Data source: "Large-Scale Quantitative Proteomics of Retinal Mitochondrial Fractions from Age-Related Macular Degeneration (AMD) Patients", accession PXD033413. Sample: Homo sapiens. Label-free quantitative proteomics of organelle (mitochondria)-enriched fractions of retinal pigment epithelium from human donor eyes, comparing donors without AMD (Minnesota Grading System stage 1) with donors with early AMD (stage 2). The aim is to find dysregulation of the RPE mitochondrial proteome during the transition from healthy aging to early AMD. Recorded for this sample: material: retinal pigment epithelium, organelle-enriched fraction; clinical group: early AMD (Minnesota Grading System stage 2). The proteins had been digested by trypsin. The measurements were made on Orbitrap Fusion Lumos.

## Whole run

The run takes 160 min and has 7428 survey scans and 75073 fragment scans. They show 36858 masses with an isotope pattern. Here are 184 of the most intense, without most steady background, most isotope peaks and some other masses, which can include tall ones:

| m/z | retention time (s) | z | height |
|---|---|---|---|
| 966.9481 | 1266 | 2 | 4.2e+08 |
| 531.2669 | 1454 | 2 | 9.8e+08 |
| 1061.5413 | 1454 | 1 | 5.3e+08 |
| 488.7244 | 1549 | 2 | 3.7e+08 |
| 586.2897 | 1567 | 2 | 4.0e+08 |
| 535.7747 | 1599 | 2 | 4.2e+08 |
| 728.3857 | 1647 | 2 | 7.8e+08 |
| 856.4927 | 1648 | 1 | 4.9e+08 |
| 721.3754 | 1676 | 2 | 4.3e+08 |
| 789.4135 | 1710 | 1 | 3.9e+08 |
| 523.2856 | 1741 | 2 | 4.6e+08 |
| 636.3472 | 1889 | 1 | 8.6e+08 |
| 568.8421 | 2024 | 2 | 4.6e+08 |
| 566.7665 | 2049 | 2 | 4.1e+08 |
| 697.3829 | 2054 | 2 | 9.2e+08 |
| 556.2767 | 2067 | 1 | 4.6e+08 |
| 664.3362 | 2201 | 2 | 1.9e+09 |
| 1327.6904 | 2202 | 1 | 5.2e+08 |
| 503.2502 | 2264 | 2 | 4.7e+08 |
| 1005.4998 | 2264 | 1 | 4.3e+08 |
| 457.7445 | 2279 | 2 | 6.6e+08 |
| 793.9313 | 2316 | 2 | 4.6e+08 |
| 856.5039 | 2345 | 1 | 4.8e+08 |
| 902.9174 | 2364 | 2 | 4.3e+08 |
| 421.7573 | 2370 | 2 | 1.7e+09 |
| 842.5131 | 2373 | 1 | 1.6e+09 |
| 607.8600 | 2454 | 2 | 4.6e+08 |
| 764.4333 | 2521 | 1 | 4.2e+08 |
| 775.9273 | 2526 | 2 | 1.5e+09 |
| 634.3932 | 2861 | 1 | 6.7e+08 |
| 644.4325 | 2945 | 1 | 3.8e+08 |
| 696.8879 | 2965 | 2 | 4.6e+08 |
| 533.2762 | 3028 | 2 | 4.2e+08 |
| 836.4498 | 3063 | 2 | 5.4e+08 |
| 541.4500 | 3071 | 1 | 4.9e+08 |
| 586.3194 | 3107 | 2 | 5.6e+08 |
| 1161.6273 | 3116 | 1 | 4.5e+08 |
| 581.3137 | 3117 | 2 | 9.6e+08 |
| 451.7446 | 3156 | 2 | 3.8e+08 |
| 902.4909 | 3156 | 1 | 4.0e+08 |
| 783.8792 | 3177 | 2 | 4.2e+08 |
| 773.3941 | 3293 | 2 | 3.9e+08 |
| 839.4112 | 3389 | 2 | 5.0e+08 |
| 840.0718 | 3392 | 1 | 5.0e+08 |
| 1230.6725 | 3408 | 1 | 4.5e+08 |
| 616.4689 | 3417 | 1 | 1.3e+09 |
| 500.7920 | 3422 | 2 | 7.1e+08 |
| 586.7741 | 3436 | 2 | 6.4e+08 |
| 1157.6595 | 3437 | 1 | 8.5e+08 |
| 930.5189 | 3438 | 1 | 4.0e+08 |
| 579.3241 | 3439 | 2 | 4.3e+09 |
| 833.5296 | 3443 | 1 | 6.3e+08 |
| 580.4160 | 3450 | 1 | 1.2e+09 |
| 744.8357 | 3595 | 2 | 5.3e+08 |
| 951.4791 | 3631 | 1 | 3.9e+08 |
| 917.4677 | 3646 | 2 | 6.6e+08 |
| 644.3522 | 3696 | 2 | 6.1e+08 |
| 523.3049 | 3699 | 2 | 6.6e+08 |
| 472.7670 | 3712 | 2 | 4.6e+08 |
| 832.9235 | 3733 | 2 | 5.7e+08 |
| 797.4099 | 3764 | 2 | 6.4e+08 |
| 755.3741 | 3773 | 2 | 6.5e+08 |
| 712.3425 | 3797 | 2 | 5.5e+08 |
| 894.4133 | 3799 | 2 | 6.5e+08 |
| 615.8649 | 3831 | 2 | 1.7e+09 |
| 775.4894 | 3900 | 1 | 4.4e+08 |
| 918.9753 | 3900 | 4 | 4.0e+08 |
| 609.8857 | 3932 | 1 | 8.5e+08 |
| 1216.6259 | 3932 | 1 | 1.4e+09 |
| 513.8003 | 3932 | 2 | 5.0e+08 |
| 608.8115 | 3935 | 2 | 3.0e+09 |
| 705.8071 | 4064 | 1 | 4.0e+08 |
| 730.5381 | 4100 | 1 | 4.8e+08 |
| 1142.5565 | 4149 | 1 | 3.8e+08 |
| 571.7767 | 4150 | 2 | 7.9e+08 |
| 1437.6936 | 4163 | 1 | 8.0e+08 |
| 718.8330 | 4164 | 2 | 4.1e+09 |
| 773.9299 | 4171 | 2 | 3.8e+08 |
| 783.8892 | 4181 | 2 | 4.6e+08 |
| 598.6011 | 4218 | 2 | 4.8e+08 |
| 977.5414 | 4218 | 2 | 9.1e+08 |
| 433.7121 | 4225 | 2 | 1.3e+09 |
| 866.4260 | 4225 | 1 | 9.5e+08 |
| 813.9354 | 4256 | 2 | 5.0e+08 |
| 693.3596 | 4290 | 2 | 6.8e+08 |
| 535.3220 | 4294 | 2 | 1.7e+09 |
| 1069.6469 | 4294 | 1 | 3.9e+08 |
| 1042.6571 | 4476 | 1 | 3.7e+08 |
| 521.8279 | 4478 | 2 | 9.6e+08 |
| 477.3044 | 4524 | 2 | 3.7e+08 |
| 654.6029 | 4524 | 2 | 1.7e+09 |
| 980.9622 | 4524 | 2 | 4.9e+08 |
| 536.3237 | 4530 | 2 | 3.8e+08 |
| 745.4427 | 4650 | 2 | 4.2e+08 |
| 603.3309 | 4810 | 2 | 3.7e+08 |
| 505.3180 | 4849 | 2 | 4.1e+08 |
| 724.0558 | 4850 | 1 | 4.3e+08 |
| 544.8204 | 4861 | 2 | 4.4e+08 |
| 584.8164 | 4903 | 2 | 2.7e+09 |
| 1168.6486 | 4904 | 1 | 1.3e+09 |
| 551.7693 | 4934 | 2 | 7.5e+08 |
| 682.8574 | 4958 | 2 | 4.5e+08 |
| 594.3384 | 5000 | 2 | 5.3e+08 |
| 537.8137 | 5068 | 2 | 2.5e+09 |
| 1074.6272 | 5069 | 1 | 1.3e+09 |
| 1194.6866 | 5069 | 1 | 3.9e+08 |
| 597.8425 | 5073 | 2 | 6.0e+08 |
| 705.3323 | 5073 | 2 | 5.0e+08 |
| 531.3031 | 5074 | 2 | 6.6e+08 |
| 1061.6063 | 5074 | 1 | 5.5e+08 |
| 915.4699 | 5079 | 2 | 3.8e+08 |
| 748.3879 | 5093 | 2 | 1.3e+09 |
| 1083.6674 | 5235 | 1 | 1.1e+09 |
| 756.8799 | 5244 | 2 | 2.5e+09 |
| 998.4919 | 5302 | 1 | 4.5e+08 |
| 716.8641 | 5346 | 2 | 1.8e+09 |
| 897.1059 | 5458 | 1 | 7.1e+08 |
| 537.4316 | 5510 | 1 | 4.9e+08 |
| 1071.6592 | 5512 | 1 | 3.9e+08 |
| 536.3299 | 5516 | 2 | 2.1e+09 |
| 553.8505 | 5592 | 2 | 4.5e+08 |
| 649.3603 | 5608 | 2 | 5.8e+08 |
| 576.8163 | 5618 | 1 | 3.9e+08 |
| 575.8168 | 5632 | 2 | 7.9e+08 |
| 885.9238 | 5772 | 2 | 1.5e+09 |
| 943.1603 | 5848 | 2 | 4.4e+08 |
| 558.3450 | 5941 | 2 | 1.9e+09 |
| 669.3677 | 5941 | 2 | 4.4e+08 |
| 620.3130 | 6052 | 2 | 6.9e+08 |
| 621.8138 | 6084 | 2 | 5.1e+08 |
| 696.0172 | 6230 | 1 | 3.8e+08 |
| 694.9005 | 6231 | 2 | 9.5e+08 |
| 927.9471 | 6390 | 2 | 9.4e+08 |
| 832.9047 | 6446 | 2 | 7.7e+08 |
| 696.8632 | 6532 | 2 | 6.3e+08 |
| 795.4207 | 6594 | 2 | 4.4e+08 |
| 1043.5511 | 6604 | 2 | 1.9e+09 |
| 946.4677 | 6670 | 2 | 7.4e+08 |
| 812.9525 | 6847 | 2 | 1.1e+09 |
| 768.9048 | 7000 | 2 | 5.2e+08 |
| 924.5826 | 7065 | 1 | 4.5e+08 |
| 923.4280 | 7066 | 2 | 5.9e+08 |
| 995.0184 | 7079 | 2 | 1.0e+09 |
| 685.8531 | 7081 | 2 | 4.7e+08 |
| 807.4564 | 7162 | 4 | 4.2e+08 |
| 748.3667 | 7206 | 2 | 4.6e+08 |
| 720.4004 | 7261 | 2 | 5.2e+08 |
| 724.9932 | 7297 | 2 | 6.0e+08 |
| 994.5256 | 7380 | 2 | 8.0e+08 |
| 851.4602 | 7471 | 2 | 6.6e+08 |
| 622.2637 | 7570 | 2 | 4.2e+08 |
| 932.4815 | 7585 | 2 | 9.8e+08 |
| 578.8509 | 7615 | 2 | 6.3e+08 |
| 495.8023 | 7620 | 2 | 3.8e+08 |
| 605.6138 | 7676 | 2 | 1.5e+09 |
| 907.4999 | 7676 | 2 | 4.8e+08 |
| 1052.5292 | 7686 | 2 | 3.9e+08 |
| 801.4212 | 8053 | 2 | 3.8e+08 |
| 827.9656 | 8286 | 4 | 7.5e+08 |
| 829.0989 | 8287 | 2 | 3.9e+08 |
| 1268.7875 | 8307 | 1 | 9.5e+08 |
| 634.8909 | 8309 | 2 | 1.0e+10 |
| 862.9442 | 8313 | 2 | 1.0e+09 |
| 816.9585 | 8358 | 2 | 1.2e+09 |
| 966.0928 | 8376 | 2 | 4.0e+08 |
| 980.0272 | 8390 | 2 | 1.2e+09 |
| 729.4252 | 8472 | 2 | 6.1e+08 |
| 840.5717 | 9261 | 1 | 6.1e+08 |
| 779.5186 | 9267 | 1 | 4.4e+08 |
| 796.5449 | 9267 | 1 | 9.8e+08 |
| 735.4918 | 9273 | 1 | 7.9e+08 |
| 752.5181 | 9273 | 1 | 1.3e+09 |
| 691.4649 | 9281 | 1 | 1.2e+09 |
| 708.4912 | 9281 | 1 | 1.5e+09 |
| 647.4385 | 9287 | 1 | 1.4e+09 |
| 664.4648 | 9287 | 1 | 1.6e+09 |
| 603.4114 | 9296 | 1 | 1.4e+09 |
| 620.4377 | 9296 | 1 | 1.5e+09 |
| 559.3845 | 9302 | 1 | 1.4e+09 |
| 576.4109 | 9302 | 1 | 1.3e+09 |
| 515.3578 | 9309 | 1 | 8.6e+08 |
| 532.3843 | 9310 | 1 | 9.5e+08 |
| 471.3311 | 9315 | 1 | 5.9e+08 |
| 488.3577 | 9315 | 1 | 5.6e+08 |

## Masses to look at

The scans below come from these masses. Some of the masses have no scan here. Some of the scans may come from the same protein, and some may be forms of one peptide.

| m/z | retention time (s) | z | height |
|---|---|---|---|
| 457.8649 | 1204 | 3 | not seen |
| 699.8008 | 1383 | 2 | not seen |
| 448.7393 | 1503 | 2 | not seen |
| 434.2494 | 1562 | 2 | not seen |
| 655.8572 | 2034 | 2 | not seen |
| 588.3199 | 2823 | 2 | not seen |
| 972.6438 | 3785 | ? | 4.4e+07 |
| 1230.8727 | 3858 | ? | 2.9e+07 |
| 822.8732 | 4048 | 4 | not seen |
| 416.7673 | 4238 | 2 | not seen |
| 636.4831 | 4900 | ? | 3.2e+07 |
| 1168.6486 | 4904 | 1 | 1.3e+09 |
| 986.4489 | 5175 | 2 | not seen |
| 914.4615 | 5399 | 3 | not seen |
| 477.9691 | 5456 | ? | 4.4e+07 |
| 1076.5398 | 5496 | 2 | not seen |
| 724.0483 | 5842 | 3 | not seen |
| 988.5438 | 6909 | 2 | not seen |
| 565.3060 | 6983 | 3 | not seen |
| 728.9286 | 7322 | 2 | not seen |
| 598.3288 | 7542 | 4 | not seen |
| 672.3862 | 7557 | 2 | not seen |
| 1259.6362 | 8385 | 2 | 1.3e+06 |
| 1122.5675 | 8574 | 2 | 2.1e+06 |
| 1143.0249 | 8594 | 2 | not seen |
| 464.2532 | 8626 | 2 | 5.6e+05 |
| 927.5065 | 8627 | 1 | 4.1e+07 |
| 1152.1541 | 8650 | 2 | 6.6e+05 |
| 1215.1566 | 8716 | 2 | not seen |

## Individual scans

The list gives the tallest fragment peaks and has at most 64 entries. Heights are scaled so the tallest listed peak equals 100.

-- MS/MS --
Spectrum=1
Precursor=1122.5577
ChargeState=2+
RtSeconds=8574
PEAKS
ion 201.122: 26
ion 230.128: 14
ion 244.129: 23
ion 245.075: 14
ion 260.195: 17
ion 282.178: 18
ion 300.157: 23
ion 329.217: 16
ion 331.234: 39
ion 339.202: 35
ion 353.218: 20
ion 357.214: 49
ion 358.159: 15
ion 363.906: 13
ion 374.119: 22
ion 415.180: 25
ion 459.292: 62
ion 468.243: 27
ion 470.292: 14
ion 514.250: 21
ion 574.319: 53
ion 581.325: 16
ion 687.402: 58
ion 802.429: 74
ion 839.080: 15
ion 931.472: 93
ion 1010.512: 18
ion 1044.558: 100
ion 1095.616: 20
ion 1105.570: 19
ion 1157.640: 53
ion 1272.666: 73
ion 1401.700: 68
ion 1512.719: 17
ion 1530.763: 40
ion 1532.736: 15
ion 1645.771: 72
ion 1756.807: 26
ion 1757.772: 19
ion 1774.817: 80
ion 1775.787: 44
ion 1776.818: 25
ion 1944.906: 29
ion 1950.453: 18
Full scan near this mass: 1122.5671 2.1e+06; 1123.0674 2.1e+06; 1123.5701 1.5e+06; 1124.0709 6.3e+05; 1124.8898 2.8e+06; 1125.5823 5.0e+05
Peptide call: LSVGLEDEEDLLEDLDQALK [very high]
Interpreted peaks: y2 (260.195) | y3 (331.234) | y4 (459.292) | y5 (574.319) | y6 (687.402) | y7 (802.429) | y8 (931.472) | y9 (1044.558) | y10 (1157.640) | y11 (1272.666) | y12 (1401.700) | y13 (1530.763) | y14 (1645.771) | y15 (1774.817) | y17 (1944.906) | b2 (201.122) | b4 (357.214) | b5 (470.292) | y13-H2O (1512.719) | y15-H2O (1756.807) | y15-NH3 (1757.772) | b3-H2O (282.178) | b4-H2O (339.202) | b6-H2O (581.325) | a4 (329.217) | int. SVG (244.129) | int. ED (245.075) | int. GLE (300.157) | int. LED (358.159) | int. EDE (374.119) | int. GLED (415.180)

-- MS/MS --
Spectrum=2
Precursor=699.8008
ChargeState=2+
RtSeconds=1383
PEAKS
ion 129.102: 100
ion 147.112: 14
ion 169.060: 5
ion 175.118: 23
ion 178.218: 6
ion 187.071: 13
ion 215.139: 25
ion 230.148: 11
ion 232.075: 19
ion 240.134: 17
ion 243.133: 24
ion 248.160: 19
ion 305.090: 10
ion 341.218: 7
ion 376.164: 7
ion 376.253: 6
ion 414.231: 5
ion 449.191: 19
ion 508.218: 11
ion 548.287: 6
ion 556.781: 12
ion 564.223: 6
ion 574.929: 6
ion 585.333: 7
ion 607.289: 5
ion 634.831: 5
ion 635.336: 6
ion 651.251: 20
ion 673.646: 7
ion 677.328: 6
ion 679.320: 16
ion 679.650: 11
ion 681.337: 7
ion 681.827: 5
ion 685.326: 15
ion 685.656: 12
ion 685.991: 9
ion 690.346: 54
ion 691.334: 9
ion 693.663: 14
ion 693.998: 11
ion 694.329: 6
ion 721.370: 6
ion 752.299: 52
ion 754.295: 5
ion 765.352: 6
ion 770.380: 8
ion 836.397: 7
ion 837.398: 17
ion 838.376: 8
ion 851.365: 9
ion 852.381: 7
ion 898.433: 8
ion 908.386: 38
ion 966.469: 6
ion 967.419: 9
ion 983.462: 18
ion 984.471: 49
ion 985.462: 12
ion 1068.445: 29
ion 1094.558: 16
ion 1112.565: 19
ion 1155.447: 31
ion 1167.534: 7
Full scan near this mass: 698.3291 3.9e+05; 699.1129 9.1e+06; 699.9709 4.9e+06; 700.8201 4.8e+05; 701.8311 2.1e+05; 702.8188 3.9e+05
Peptide call: AC(+57.02)VTDSTGVSNC(+57.02)K [high]
Interpreted peaks: y1 (147.112) | y4 (508.218) | y5 (607.289) | y7 (765.352) | y8 (852.381) | y9 (967.419) | y10 (1068.445) | y11 (1167.534) | b2 (232.075) | y1-H2O (129.102)
Likely also present: EGVKFDESEKTK, charge 2, m/z 698.85; its peaks: b2 (187.071) | y2 (248.160) | y3 (376.253) | b4 (414.231) | y6 (721.370) | y7 (836.397) | y8 (983.462)

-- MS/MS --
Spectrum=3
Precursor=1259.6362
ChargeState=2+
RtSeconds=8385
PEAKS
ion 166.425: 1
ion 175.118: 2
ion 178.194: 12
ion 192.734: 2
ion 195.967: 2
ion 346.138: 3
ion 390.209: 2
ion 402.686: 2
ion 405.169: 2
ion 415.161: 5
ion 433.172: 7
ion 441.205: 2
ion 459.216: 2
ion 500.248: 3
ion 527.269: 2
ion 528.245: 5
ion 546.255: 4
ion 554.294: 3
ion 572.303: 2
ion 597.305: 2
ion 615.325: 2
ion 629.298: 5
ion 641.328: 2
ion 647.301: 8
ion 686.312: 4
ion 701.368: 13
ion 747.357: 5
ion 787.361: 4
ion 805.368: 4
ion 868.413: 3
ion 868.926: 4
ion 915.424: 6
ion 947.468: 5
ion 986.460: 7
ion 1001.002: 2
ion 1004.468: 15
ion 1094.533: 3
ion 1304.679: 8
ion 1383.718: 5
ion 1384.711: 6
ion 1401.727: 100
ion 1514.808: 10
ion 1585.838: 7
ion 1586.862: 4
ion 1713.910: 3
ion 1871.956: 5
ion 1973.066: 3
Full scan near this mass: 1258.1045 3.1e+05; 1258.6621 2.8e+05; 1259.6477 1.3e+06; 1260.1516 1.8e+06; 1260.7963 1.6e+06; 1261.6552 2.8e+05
Peptide call: (-17.03)-QYASLTGTQALPPLFSLGYHQSR [very high]
Interpreted peaks: y1 (175.118) | y3 (390.209) | y4 (527.269) | y6 (747.357) | y8 (947.468) | y9 (1094.533) | y11 (1304.679) | y12 (1401.727) | y12 2+ (701.368) | y13 (1514.808) | y14 (1585.838) | y15 (1713.910) | y17 (1871.956) | b3 (346.138) | b4 (433.172) | b5 (546.255) | b6 (647.301) | b8 (805.368) | b10 (1004.468) | y12-H2O (1383.718) | y12-NH3 (1384.711) | b4-H2O (415.161) | b5-H2O (528.245) | b6-H2O (629.298) | b7-H2O (686.312) | b8-H2O (787.361) | b9-H2O (915.424) | b10-H2O (986.460)

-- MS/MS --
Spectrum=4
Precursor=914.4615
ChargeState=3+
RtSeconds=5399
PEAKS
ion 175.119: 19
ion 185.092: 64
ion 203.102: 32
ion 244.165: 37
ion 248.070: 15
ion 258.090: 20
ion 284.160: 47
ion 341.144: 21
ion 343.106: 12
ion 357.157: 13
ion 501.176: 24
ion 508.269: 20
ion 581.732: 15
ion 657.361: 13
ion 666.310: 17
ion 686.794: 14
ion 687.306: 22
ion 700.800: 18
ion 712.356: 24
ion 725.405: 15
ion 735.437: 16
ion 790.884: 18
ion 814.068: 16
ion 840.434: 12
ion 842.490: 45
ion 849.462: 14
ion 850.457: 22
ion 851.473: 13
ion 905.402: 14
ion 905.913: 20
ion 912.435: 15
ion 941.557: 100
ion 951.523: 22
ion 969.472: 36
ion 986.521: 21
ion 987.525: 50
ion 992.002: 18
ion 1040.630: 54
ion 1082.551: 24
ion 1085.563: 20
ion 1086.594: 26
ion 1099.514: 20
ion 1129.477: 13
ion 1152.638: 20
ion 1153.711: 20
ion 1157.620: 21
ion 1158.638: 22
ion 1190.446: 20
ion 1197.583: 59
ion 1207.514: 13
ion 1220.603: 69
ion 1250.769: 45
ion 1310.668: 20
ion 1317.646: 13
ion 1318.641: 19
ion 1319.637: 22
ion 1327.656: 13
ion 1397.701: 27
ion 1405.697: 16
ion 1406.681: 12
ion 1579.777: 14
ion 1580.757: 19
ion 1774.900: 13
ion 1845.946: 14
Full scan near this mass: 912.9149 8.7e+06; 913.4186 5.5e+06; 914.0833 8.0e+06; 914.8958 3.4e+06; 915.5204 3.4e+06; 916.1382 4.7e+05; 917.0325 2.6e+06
Peptide call: TTVPC(+57.02)VTHAGFC(+57.02)C(+57.02)PLVVTMRPIPK [very high]
Interpreted peaks: y2 (244.165) | y7 (842.490) | y8 (941.557) | y9 (1040.630) | y10 (1153.711) | y11 (1250.769) | y15 (1774.900) | y16 (1845.946) | y17 2+ (992.002) | y21 2+ (1220.603) | b2 (203.102) | y14-H2O 2+ (850.457) | b2-H2O (185.092) | b3-H2O (284.160) | int. VPC(+57.02) (357.157)

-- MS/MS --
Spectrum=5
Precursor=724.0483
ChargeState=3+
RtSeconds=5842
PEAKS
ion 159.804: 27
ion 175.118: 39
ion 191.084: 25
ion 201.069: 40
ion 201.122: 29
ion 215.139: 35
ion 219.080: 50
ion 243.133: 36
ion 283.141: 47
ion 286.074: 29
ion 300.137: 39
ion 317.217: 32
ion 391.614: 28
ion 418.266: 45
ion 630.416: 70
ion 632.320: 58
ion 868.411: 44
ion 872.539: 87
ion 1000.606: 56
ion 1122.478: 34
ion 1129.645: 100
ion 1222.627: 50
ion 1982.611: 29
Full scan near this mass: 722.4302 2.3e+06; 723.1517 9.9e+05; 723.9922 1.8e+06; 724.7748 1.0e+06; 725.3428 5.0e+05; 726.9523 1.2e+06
Peptide call: unidentified

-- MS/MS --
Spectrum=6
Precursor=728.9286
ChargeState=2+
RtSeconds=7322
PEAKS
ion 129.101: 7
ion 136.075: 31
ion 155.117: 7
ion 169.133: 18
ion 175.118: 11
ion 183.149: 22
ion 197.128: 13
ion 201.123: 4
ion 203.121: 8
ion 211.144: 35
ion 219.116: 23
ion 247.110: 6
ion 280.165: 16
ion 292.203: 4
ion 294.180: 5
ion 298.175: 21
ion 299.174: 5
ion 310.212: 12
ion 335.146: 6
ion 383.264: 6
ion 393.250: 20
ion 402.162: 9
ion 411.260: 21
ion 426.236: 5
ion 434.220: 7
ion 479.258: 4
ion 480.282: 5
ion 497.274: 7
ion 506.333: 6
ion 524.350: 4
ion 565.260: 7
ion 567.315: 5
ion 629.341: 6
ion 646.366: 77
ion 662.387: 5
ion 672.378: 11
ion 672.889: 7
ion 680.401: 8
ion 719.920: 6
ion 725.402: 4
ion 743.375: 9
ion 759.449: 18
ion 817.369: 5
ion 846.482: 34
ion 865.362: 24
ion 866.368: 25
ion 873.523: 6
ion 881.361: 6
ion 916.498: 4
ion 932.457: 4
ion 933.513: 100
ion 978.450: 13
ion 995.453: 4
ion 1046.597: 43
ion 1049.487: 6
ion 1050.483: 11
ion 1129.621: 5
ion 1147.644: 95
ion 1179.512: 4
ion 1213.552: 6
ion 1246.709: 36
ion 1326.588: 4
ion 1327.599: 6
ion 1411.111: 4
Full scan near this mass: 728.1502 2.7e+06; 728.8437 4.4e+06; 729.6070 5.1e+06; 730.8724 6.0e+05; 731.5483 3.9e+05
Peptide call: LPVTLSSIPVFQR [very high]
Interpreted peaks: y1 (175.118) | y5 (646.366) | y6 (759.449) | y7 (846.482) | y8 (933.513) | y9 (1046.597) | y10 (1147.644) | y11 (1246.709) | b2 (211.144) | b3 (310.212) | b4 (411.260) | y5-NH3 (629.341) | b3-H2O (292.203) | b4-H2O (393.250) | b5-H2O (506.333) | b7-H2O (680.401) | a2 (183.149) | a4 (383.264) | precursor-H2O 2+ (719.920) | int. PV-CO (169.133) | int. PV (197.128) | int. VT (201.123) | int. PVT-H2O (280.165) | int. PVT (298.175)

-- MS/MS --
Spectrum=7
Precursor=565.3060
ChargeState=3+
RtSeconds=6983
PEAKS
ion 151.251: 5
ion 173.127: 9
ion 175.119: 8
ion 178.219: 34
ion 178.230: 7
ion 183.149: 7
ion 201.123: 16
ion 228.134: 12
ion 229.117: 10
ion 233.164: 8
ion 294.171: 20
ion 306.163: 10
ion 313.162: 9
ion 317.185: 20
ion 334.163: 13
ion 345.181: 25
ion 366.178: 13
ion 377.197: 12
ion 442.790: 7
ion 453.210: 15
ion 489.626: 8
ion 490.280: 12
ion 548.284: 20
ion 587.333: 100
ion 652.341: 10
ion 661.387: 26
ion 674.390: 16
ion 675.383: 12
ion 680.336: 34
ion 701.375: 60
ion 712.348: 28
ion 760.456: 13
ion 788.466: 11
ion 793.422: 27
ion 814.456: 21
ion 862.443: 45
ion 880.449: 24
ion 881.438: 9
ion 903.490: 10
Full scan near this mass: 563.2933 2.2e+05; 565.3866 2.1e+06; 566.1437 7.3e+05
Peptide call: DLHSLNLSINPLAMR [very high]
Interpreted peaks: y1 (175.119) | y2 (306.163) | y3 (377.197) | y4 (490.280) | y5 (587.333) | y5 2+ (294.171) | y6 (701.375) | y7 (814.456) | b2 (229.117) | b3 (366.178) | b4 (453.210) | b6 (680.336) | b7 (793.422) | b8 (880.449) | b5-H2O (548.284) | b8-H2O (862.443) | a2 (201.123) | a6 (652.341) | int. LN (228.134)

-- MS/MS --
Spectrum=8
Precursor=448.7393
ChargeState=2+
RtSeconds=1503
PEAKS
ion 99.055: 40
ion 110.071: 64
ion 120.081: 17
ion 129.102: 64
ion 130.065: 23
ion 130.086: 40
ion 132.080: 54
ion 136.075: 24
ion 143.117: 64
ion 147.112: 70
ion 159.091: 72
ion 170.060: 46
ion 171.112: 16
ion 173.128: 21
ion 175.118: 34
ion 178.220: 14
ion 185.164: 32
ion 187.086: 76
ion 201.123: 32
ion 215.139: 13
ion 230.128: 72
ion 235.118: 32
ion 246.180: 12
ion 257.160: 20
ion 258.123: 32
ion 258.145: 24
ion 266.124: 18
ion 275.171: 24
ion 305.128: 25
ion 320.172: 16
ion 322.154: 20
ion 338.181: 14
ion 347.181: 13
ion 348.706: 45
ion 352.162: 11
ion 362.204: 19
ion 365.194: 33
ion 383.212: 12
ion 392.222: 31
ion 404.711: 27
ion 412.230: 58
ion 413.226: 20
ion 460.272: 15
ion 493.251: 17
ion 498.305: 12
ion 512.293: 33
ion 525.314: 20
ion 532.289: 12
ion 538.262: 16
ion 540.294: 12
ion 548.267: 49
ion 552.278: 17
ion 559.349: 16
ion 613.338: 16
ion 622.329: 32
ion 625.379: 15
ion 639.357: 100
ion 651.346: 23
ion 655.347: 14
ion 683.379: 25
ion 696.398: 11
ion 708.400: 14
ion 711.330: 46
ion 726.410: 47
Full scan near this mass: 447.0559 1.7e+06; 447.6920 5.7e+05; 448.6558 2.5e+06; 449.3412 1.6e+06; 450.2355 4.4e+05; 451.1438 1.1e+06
Peptide call: AWNLHQK [very high]
Interpreted peaks: y1 (147.112) | y2 (275.171) | y3 (412.230) | y4 (525.314) | y5 (639.357) | b2 (258.123) | y1-H2O (129.102) | y1-NH3 (130.086) | y2-H2O (257.160) | y2-NH3 (258.145) | y5-NH3 (622.329) | y6-NH3 2+ (404.711) | a2 (230.128) | int. NLH (365.194) | int. NLHQ (493.251) | imm(H) (110.071) | imm(W) (159.091)

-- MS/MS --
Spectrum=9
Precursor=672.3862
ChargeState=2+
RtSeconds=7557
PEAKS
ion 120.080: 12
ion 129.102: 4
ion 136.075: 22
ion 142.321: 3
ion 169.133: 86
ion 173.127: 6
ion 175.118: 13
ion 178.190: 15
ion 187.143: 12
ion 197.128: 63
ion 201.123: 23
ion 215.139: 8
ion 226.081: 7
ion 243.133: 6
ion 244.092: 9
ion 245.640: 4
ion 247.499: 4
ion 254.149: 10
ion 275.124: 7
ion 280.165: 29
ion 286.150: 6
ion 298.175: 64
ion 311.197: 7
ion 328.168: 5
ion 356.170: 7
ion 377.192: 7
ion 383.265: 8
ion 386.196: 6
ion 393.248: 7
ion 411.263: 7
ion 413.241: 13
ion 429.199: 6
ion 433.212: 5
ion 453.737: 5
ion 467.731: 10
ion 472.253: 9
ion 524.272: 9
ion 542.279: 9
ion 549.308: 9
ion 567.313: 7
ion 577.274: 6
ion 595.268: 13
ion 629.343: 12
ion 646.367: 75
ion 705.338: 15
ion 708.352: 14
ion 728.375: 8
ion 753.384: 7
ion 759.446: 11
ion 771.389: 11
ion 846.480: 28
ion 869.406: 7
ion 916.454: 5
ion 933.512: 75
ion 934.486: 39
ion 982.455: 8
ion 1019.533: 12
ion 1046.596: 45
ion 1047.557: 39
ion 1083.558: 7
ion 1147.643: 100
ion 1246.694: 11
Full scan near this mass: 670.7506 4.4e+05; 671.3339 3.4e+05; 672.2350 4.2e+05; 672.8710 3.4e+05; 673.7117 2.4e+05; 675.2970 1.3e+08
Compared with scan 6, the neutral mass is about 113.08 Da lighter. Recurring here: scan 6's y1, y5, y6, y7, y8, y9 and y10. Shifted by that mass: scan 6's b3 to 197.128 (b2 here), b4 to 298.175 (b3 here).
Peptide call: PVTLSSIPVFQR [very high]
Interpreted peaks: y1 (175.118) | y4 (549.308) | y5 (646.367) | y6 (759.446) | y7 (846.480) | y8 (933.512) | y9 (1046.596) | y10 (1147.643) | b2 (197.128) | b3 (298.175) | b4 (411.263) | y2-NH3 (286.150) | y5-NH3 (629.343) | b3-H2O (280.165) | b4-H2O (393.248) | b6-H2O (567.313) | a2 (169.133) | a4 (383.265) | int. VT-CO (173.127) | int. TL-CO (187.143) | int. VT (201.123) | int. TL (215.139) | int. PVFQ (472.253) | imm(F) (120.080)

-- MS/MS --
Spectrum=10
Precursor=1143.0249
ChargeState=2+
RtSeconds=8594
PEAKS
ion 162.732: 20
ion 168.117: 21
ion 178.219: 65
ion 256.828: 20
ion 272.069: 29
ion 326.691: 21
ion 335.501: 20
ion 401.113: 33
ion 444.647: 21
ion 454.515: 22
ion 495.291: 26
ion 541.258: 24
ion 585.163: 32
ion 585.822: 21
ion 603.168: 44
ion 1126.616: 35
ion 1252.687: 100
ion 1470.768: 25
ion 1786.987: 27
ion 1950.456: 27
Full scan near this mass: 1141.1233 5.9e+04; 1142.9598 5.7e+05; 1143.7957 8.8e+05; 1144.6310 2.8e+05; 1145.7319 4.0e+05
Peptide call: C(+57.02)Q(-17.03)ESDMADLPGNILLYYTAK [low]
Interpreted peaks: y11 (1252.687) | b2 (272.069) | b3 (401.113) | b5 (603.168) | b5-H2O (585.163) | int. PGNIL (495.291)

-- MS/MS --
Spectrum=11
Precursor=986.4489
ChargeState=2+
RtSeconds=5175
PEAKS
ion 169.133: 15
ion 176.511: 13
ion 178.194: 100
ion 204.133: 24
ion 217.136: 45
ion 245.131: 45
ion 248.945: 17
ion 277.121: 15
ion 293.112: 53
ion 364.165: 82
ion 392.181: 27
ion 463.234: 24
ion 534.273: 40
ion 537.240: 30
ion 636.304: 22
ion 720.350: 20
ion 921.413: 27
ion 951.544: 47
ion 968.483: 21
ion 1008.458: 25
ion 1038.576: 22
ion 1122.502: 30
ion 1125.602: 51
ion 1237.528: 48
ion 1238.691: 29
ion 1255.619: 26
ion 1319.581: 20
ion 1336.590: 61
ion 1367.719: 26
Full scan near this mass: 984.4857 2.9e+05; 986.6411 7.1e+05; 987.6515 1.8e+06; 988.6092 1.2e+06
Peptide call: LMYEVVDNSSNWAVC(+57.02)GK [very high]
Interpreted peaks: y2 (204.133) | y3 (364.165) | y4 (463.234) | y5 (534.273) | y6 (720.350) | y8 (921.413) | y9 (1008.458) | y10 (1122.502) | y11 (1237.528) | y12 (1336.590) | b2 (245.131) | b4 (537.240) | b5 (636.304) | y12-NH3 (1319.581) | a2 (217.136) | int. YE (293.112) | int. YEV (392.181)

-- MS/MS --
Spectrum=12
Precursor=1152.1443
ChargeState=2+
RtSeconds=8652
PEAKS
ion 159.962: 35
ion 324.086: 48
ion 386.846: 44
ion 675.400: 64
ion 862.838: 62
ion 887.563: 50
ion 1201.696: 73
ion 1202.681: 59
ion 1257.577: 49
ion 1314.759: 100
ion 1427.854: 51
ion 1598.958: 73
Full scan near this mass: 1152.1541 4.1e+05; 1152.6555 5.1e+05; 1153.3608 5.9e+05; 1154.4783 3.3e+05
Peptide call: EVGYSGLGLLLNEALVNTSLIK [low]
Interpreted peaks: y6 (675.400) | y8 (887.563) | y11 (1201.696) | y12 (1314.759) | y13 (1427.854)

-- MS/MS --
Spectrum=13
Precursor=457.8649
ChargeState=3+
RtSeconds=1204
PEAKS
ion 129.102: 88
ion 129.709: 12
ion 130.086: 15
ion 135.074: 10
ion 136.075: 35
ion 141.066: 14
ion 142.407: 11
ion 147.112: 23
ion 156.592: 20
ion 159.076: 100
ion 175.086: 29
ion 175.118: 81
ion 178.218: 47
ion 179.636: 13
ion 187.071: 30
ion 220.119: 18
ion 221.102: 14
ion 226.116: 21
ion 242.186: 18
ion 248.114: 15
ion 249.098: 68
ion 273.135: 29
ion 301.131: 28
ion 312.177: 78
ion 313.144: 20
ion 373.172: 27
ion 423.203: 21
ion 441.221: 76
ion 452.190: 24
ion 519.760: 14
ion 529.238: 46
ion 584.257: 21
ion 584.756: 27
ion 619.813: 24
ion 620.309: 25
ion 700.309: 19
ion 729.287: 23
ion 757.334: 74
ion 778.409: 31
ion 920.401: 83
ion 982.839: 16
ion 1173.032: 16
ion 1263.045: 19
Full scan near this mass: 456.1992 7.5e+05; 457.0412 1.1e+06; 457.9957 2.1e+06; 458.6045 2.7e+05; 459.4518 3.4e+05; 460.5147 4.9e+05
Peptide call: DAQHYGGW(+15.99)EHR [high]
Interpreted peaks: y1 (175.118) | y2 (312.177) | y2 2+ (156.592) | y3 (441.221) | y5 (700.309) | y6 (757.334) | y7 (920.401) | y8 2+ (529.238) | b2 (187.071) | b4 (452.190) | b7 (729.287) | y3-H2O (423.203) | y4-H2O 2+ (313.144) | y9-H2O 2+ (584.257) | y9-NH3 2+ (584.756) | a2 (159.076) | int. HY-CO (273.135) | int. HY (301.131) | imm(Y) (136.075)

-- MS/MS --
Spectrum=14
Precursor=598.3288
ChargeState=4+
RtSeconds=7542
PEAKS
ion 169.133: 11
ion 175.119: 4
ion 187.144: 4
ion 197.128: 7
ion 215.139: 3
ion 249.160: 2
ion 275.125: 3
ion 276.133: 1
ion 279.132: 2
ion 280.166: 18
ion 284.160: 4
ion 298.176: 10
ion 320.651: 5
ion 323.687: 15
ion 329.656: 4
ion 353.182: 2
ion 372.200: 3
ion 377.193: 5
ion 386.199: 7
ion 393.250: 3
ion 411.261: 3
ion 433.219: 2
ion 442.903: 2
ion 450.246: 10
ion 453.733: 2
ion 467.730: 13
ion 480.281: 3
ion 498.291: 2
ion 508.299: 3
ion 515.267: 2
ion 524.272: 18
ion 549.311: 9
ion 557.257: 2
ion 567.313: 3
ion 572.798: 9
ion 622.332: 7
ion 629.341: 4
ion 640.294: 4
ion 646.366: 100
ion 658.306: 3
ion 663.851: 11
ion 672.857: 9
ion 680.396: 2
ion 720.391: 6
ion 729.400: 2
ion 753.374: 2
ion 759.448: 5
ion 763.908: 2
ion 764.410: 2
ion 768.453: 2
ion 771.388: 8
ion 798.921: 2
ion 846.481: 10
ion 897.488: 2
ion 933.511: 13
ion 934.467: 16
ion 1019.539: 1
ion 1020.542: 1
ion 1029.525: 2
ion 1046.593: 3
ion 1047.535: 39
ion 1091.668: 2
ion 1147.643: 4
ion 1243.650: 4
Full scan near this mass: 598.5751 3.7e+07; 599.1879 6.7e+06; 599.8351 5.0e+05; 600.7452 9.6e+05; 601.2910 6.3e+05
Relative to scan 6, the neutral mass is about 933.44 Da heavier. Recurring here: scan 6's y1, y5, y6, y7, y8, y9 and y10. Shifted by that mass: that scan's b3 to 1243.650 (b11 here).
Peptide call: HHGPQTLYLPVTLSSIPVFQR [very high]
Interpreted peaks: y1 (175.119) | y3 (450.246) | y4 (549.311) | y5 (646.366) | y5 2+ (323.687) | y6 (759.448) | y7 (846.481) | y8 (933.511) | y9 (1046.593) | y10 (1147.643) | b2 (275.125) | b5 (557.257) | b5 2+ (279.132) | b6 (658.306) | b6 2+ (329.656) | b7 (771.388) | b7 2+ (386.199) | b8 2+ (467.730) | b9 (1047.535) | b9 2+ (524.272) | b10 2+ (572.798) | b11 (1243.650) | b11 2+ (622.332) | b12 2+ (672.857) | b13 2+ (729.400) | y3-NH3 (433.219) | y5-NH3 (629.341) | b6-H2O (640.294) | b6-H2O 2+ (320.651) | b7-H2O (753.374) | b7-H2O 2+ (377.193) | b9-H2O (1029.525) | b9-H2O 2+ (515.267) | b12-H2O 2+ (663.851) | b13-H2O 2+ (720.391) | b14-H2O 2+ (763.908) | a9 (1019.539) | int. PV-CO (169.133) | int. TL-CO (187.144) | int. PV (197.128) | int. TL (215.139) | int. FQ (276.133) | int. PVT-H2O (280.166) | int. PVT (298.176) | int. LPVT (411.261) | int. PVTLS (498.291) | b14-H2O 2+ 13C (764.410) | a9 13C (1020.542)

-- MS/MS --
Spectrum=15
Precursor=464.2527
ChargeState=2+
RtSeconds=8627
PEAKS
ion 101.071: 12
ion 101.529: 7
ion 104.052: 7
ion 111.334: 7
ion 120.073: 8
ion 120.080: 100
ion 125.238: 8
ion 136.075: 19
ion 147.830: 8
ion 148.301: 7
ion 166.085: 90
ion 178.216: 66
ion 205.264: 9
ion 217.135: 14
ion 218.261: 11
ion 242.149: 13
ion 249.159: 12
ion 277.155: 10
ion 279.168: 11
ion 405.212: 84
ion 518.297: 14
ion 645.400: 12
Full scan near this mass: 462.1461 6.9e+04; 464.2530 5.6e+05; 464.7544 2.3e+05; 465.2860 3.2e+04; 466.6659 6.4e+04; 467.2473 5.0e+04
Peptide call: VYAALMIF [very high]
Interpreted peaks: y1 (166.085) | y2 (279.168) | b4 (405.212) | b5 (518.297) | imm(M) (104.052) | imm(F) (120.080) | imm(Y) (136.075)

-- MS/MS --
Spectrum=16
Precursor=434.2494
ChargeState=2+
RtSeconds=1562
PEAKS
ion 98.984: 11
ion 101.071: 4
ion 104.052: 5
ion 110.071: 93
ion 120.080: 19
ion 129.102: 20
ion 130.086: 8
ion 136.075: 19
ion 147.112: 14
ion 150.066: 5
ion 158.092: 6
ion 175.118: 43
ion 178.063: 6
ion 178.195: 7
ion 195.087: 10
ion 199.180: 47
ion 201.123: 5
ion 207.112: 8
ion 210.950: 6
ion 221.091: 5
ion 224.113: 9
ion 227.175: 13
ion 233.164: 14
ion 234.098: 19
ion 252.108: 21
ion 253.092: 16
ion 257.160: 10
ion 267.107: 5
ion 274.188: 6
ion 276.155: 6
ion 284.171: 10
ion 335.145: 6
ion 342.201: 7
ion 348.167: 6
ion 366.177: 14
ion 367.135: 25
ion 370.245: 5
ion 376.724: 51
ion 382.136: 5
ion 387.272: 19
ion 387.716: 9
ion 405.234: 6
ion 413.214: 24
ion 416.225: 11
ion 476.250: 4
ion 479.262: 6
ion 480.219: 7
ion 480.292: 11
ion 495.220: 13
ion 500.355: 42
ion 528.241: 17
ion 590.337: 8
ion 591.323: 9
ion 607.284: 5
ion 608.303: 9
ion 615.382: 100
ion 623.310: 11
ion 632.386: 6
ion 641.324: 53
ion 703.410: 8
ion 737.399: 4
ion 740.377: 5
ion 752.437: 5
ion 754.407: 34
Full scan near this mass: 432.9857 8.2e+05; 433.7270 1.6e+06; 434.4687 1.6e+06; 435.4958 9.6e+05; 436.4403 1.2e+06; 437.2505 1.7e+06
Peptide call: ILLDHEK [very high]
Interpreted peaks: y1 (147.112) | y2 (276.155) | y3 (413.214) | y4 (528.241) | y5 (641.324) | y6 (754.407) | b2 (227.175) | y1-H2O (129.102) | y1-NH3 (130.086) | y5-H2O (623.310) | a2 (199.180) | int. LLD (342.201) | int. LDH (366.177) | int. DHE (382.136) | int. LLDH (479.262) | int. LDHE (495.220) | imm(H) (110.071)
Likely also present: GGHDILVR, charge 2, m/z 433.74; its peaks: y1 (175.118) | b3 (252.108) | y2 (274.188) | b4 (367.135) | y3 (387.272) | b5 (480.219) | y4 (500.355) | y5 (615.382) | y6 (752.437)

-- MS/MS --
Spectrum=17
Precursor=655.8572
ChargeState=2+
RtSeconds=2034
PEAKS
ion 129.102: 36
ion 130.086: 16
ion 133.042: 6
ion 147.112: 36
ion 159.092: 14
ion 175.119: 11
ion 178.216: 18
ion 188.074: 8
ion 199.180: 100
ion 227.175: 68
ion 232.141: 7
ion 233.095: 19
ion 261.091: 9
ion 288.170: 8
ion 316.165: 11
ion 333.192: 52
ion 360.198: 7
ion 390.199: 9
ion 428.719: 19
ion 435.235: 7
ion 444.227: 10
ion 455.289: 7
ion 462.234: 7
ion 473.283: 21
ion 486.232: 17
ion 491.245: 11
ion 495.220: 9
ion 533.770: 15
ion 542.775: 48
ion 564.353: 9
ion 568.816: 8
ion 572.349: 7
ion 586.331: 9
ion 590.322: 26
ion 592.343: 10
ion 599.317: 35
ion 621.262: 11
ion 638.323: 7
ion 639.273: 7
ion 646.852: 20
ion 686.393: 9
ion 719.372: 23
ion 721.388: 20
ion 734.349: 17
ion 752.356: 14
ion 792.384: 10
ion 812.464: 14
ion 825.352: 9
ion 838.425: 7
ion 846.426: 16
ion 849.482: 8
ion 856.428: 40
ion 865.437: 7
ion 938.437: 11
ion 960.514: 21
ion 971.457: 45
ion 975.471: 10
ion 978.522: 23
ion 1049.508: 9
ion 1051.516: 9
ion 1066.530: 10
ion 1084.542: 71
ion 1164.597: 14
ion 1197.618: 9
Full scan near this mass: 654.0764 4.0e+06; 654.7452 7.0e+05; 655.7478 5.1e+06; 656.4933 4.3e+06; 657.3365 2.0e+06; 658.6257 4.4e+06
Relative to scan 16, this peptide measures about 443.22 Da heavier. The peaks in common include that scan's b2 and y1. Moved by the same mass: scan 16's y2 to 719.372 (y5 here), y3 to 856.428 (y6 here), y4 to 971.457 (y7 here), y5 to 1084.542 (y8 here), y6 to 1197.618 (y9 here).
Peptide call: ILLDHEKEWK [very high]
Interpreted peaks: y1 (147.112) | y2 (333.192) | y3 (462.234) | y5 (719.372) | y6 (856.428) | y6 2+ (428.719) | y7 (971.457) | y7 2+ (486.232) | y8 (1084.542) | y8 2+ (542.775) | y9 (1197.618) | y9 2+ (599.317) | b2 (227.175) | b4 (455.289) | b5 (592.343) | b6 (721.388) | b7 (849.482) | b8 (978.522) | b9 (1164.597) | y1-H2O (129.102) | y1-NH3 (130.086) | y2-NH3 (316.165) | y3-H2O (444.227) | y6-H2O (838.425) | y8-H2O (1066.530) | y8-H2O 2+ (533.770) | b8-H2O (960.514) | a2 (199.180) | a5 (564.353) | precursor-H2O 2+ (646.852) | int. LDHE (495.220) | imm(W) (159.092)

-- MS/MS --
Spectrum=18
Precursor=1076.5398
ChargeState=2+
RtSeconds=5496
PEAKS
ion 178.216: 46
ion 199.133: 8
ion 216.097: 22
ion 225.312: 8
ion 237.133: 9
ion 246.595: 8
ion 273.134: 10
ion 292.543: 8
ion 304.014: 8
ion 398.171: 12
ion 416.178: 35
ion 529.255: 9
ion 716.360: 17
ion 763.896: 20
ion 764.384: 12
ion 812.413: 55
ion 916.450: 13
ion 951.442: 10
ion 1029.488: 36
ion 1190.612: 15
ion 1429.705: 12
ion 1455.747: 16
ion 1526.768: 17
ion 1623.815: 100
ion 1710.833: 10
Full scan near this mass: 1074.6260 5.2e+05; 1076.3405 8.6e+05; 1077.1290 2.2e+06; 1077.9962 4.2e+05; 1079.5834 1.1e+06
Peptide call: NTEALPPPTSLDTVPSRDEL [high]
Interpreted peaks: y6 (716.360) | y13 (1429.705) | y14 (1526.768) | y14 2+ (763.896) | y15 (1623.815) | y15 2+ (812.413) | b2 (216.097) | b4 (416.178) | b5 (529.255) | b4-H2O (398.171)

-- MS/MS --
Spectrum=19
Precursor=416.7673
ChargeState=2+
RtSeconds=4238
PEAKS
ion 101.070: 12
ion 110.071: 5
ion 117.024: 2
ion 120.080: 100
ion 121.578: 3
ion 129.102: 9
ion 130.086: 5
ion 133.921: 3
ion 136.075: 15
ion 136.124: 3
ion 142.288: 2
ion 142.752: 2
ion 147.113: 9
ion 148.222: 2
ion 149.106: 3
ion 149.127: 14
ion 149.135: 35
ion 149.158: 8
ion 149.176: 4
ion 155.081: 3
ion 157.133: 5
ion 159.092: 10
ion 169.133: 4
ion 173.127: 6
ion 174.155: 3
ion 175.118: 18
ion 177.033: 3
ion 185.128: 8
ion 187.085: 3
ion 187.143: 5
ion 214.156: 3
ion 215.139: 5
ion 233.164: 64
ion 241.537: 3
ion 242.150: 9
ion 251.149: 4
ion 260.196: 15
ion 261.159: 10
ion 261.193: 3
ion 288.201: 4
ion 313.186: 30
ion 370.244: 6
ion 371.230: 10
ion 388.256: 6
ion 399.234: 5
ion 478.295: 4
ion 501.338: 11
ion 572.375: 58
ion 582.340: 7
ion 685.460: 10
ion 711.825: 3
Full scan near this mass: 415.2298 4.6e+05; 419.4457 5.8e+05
Peptide call: FIALQIK [very high]
Interpreted peaks: y1 (147.113) | y2 (260.196) | y3 (388.256) | y4 (501.338) | y5 (572.375) | y6 (685.460) | b2 (261.159) | y1-H2O (129.102) | y1-NH3 (130.086) | y3-H2O (370.244) | y3-NH3 (371.230) | a2 (233.164) | int. IA-CO (157.133) | int. IA (185.128) | int. LQ-CO (214.156) | int. LQ (242.150) | int. ALQ (313.186) | imm(Q) (101.070) | imm(F) (120.080)

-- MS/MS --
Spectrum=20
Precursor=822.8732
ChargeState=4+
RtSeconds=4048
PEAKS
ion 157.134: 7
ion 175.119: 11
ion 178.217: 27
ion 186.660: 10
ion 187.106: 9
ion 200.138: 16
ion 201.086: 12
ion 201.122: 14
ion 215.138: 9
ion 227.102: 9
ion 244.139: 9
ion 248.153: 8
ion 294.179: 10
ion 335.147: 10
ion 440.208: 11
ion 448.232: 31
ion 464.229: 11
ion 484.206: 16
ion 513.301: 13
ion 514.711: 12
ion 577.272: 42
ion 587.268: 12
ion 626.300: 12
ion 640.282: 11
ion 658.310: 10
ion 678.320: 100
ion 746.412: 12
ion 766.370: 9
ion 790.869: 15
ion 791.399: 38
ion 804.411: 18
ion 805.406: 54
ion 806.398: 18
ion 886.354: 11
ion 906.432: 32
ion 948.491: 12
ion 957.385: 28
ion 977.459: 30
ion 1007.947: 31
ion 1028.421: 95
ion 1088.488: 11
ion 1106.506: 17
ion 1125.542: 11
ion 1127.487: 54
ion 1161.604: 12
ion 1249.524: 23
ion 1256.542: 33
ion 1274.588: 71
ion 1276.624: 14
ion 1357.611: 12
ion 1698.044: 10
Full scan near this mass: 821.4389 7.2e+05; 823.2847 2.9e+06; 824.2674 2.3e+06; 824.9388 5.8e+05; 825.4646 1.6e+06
Peptide call: SDEPARDDAAVETAEEAKEPAEADITELC(+57.02)R [very high]
Interpreted peaks: y1 (175.119) | y2 (335.147) | y3 (448.232) | y4 (577.272) | y5 (678.320) | y6 (791.399) | y7 (906.432) | y8 (977.459) | y9 (1106.506) | y11 (1274.588) | y13 2+ (766.370) | b8 (886.354) | b9 (957.385) | b10 (1028.421) | b10 2+ (514.711) | b11 (1127.487) | b12 (1256.542) | b19 2+ (1007.947) | b24 2+ (1249.524) | y9-H2O (1088.488) | int. AK (200.138) | int. AE (201.086) | int. IT (215.138) | int. EP (227.102)

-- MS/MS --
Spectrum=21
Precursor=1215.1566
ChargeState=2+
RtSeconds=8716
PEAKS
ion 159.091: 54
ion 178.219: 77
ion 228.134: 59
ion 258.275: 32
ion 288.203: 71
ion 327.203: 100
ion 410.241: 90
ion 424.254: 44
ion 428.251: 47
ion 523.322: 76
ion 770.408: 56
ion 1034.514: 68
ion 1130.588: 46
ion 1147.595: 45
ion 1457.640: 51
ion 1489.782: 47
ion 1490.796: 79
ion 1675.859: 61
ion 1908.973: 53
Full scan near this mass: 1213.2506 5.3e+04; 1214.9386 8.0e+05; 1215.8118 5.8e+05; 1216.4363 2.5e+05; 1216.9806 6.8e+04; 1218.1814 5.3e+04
Peptide call: SPLLTQLWATAVLGSLSGTEDIR as its M+1 isotope [low]
Interpreted peaks: y2 (288.203) | y10 (1034.514) | y11 (1147.595) | y15 (1489.782) | y16 (1675.859) | imm(W) (159.091) | y15 13C (1490.796)

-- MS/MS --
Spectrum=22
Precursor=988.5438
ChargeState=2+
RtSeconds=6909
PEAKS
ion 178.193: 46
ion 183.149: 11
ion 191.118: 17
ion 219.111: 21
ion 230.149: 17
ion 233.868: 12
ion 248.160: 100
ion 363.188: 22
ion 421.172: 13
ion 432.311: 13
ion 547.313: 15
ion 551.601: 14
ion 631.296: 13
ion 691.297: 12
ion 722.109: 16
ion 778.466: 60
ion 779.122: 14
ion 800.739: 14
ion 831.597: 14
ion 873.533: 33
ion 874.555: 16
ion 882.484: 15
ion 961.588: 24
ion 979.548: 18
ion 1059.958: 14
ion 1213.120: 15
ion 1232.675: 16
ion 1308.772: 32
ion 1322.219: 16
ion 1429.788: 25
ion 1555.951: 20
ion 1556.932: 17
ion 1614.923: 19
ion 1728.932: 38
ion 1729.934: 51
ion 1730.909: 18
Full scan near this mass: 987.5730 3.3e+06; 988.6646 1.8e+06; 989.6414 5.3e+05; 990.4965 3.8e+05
Peptide call: FASDPILYRPVAVALDTK [high]
Interpreted peaks: y2 (248.160) | y3 (363.188) | y5 (547.313) | y14 2+ (778.466) | b2 (219.111) | b4 (421.172) | b13 (1429.788) | b16 (1728.932) | y2-H2O (230.149) | a2 (191.118) | precursor-H2O 2+ (979.548) | b16 13C (1729.934)

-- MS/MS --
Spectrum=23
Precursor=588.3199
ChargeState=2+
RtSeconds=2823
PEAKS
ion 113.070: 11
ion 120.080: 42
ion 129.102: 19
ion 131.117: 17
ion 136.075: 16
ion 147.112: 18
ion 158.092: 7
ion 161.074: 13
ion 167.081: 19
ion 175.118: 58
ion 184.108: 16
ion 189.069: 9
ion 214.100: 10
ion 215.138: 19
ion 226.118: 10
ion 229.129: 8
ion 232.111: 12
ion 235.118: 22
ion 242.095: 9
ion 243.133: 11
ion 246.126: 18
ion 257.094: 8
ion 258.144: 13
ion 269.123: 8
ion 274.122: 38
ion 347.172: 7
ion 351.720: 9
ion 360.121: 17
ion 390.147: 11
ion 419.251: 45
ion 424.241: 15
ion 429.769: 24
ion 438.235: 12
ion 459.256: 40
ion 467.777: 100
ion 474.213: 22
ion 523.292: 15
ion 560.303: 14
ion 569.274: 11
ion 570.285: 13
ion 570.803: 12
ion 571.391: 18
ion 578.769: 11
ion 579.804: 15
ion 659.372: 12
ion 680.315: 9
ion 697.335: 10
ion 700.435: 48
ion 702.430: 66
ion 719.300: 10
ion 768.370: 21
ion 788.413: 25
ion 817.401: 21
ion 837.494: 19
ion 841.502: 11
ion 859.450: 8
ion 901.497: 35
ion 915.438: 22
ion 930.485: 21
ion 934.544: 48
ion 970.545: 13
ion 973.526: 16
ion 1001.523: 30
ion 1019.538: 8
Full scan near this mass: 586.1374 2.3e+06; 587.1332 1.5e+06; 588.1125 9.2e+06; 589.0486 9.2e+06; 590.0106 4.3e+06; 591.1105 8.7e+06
Peptide call: GMERPFVLAR [very high]
Interpreted peaks: y1 (175.118) | y6 (702.430) | y6 2+ (351.720) | y7 2+ (429.769) | b2 (189.069) | b4 (474.213) | b7 (817.401) | b8 (930.485) | b9 (1001.523) | y1-NH3 (158.092) | y2-NH3 (229.129) | y7-NH3 (841.502) | y8-NH3 (970.545) | a2 (161.074) | a9 (973.526) | precursor-NH3 2+ (579.804) | imm(F) (120.080)

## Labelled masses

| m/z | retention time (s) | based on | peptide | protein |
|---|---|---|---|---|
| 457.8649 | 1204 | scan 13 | DAQHYGGW(+15.99)EHR | GANAB |
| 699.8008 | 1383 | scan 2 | AC(+57.02)VTDSTGVSNC(+57.02)K | CLDN10 |
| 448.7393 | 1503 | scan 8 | AWNLHQK | DGLUCY |
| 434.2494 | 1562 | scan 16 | ILLDHEK | RARS1 |
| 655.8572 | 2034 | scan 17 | ILLDHEKEWK | RARS1 |
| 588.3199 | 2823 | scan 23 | GMERPFVLAR | GANAB |
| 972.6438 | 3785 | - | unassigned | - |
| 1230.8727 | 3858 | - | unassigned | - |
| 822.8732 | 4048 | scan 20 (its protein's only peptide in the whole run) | SDEPARDDAAVETAEEAKEPAEADITELC(+57.02)R | BLOC1S2 (rests on one peptide) |
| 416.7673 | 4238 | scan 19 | FIALQIK | NBEAL1 |
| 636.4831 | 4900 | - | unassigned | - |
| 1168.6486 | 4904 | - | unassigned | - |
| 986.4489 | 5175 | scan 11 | LMYEVVDNSSNWAVC(+57.02)GK | TRAPPC10 |
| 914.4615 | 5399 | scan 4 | TTVPC(+57.02)VTHAGFC(+57.02)C(+57.02)PLVVTMRPIPK | DGLUCY |
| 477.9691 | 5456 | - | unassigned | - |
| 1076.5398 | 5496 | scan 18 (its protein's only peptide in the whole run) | NTEALPPPTSLDTVPSRDEL | COLGALT2 (rests on one peptide) |
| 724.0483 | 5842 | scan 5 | unassigned | - |
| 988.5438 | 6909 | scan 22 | FASDPILYRPVAVALDTK | PKM |
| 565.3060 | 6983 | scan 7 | DLHSLNLSINPLAMR | NBEAL1 |
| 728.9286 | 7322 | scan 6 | LPVTLSSIPVFQR | GANAB |
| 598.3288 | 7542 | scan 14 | HHGPQTLYLPVTLSSIPVFQR | GANAB |
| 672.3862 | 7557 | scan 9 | PVTLSSIPVFQR | GANAB |
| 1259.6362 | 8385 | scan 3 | (-17.03)-QYASLTGTQALPPLFSLGYHQSR | GANAB |
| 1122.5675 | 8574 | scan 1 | LSVGLEDEEDLLEDLDQALK | CTH |
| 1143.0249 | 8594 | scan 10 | C(+57.02)Q(-17.03)ESDMADLPGNILLYYTAK (only a guess) | NBEAL1, if the peptide is right |
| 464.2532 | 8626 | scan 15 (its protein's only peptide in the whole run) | VYAALMIF | CACNA1B (rests on one peptide) |
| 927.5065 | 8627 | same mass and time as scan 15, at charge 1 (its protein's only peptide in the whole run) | VYAALMIF | CACNA1B (rests on one peptide) |
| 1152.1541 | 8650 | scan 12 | EVGYSGLGLLLNEALVNTSLIK (uncertain) | NBEAL1, if the peptide is right |
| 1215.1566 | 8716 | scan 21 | SPLLTQLWATAVLGSLSGTEDIR as its M+1 isotope (uncertain) | BSPRY, if the peptide is right |

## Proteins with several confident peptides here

- Scans 3, 6, 9, 13, 14 and 23: 6 peptides of Neutral alpha-glucosidase AB (GANAB, Q14697). These scans cover residues 378-400, 559-569, 593-602 and 785-805 of its 944 residues.
- Scans 4 and 8: 2 peptides of D-glutamate cyclase, mitochondrial (DGLUCY, Q7Z3D6). These scans cover residues 148-171 and 379-385 of its 616 residues.
- Scans 7 and 19: 2 peptides of Neurobeachin-like protein 1 (NBEAL1, Q6ZS30). These scans cover residues 322-328 and 2613-2627 of its 2694 residues. Scans 10 and 12 may belong here too.
- Scans 16 and 17: 2 peptides of Arginine--tRNA ligase, cytoplasmic (RARS1, P54136). These scans cover residues 564-573 of its 660 residues.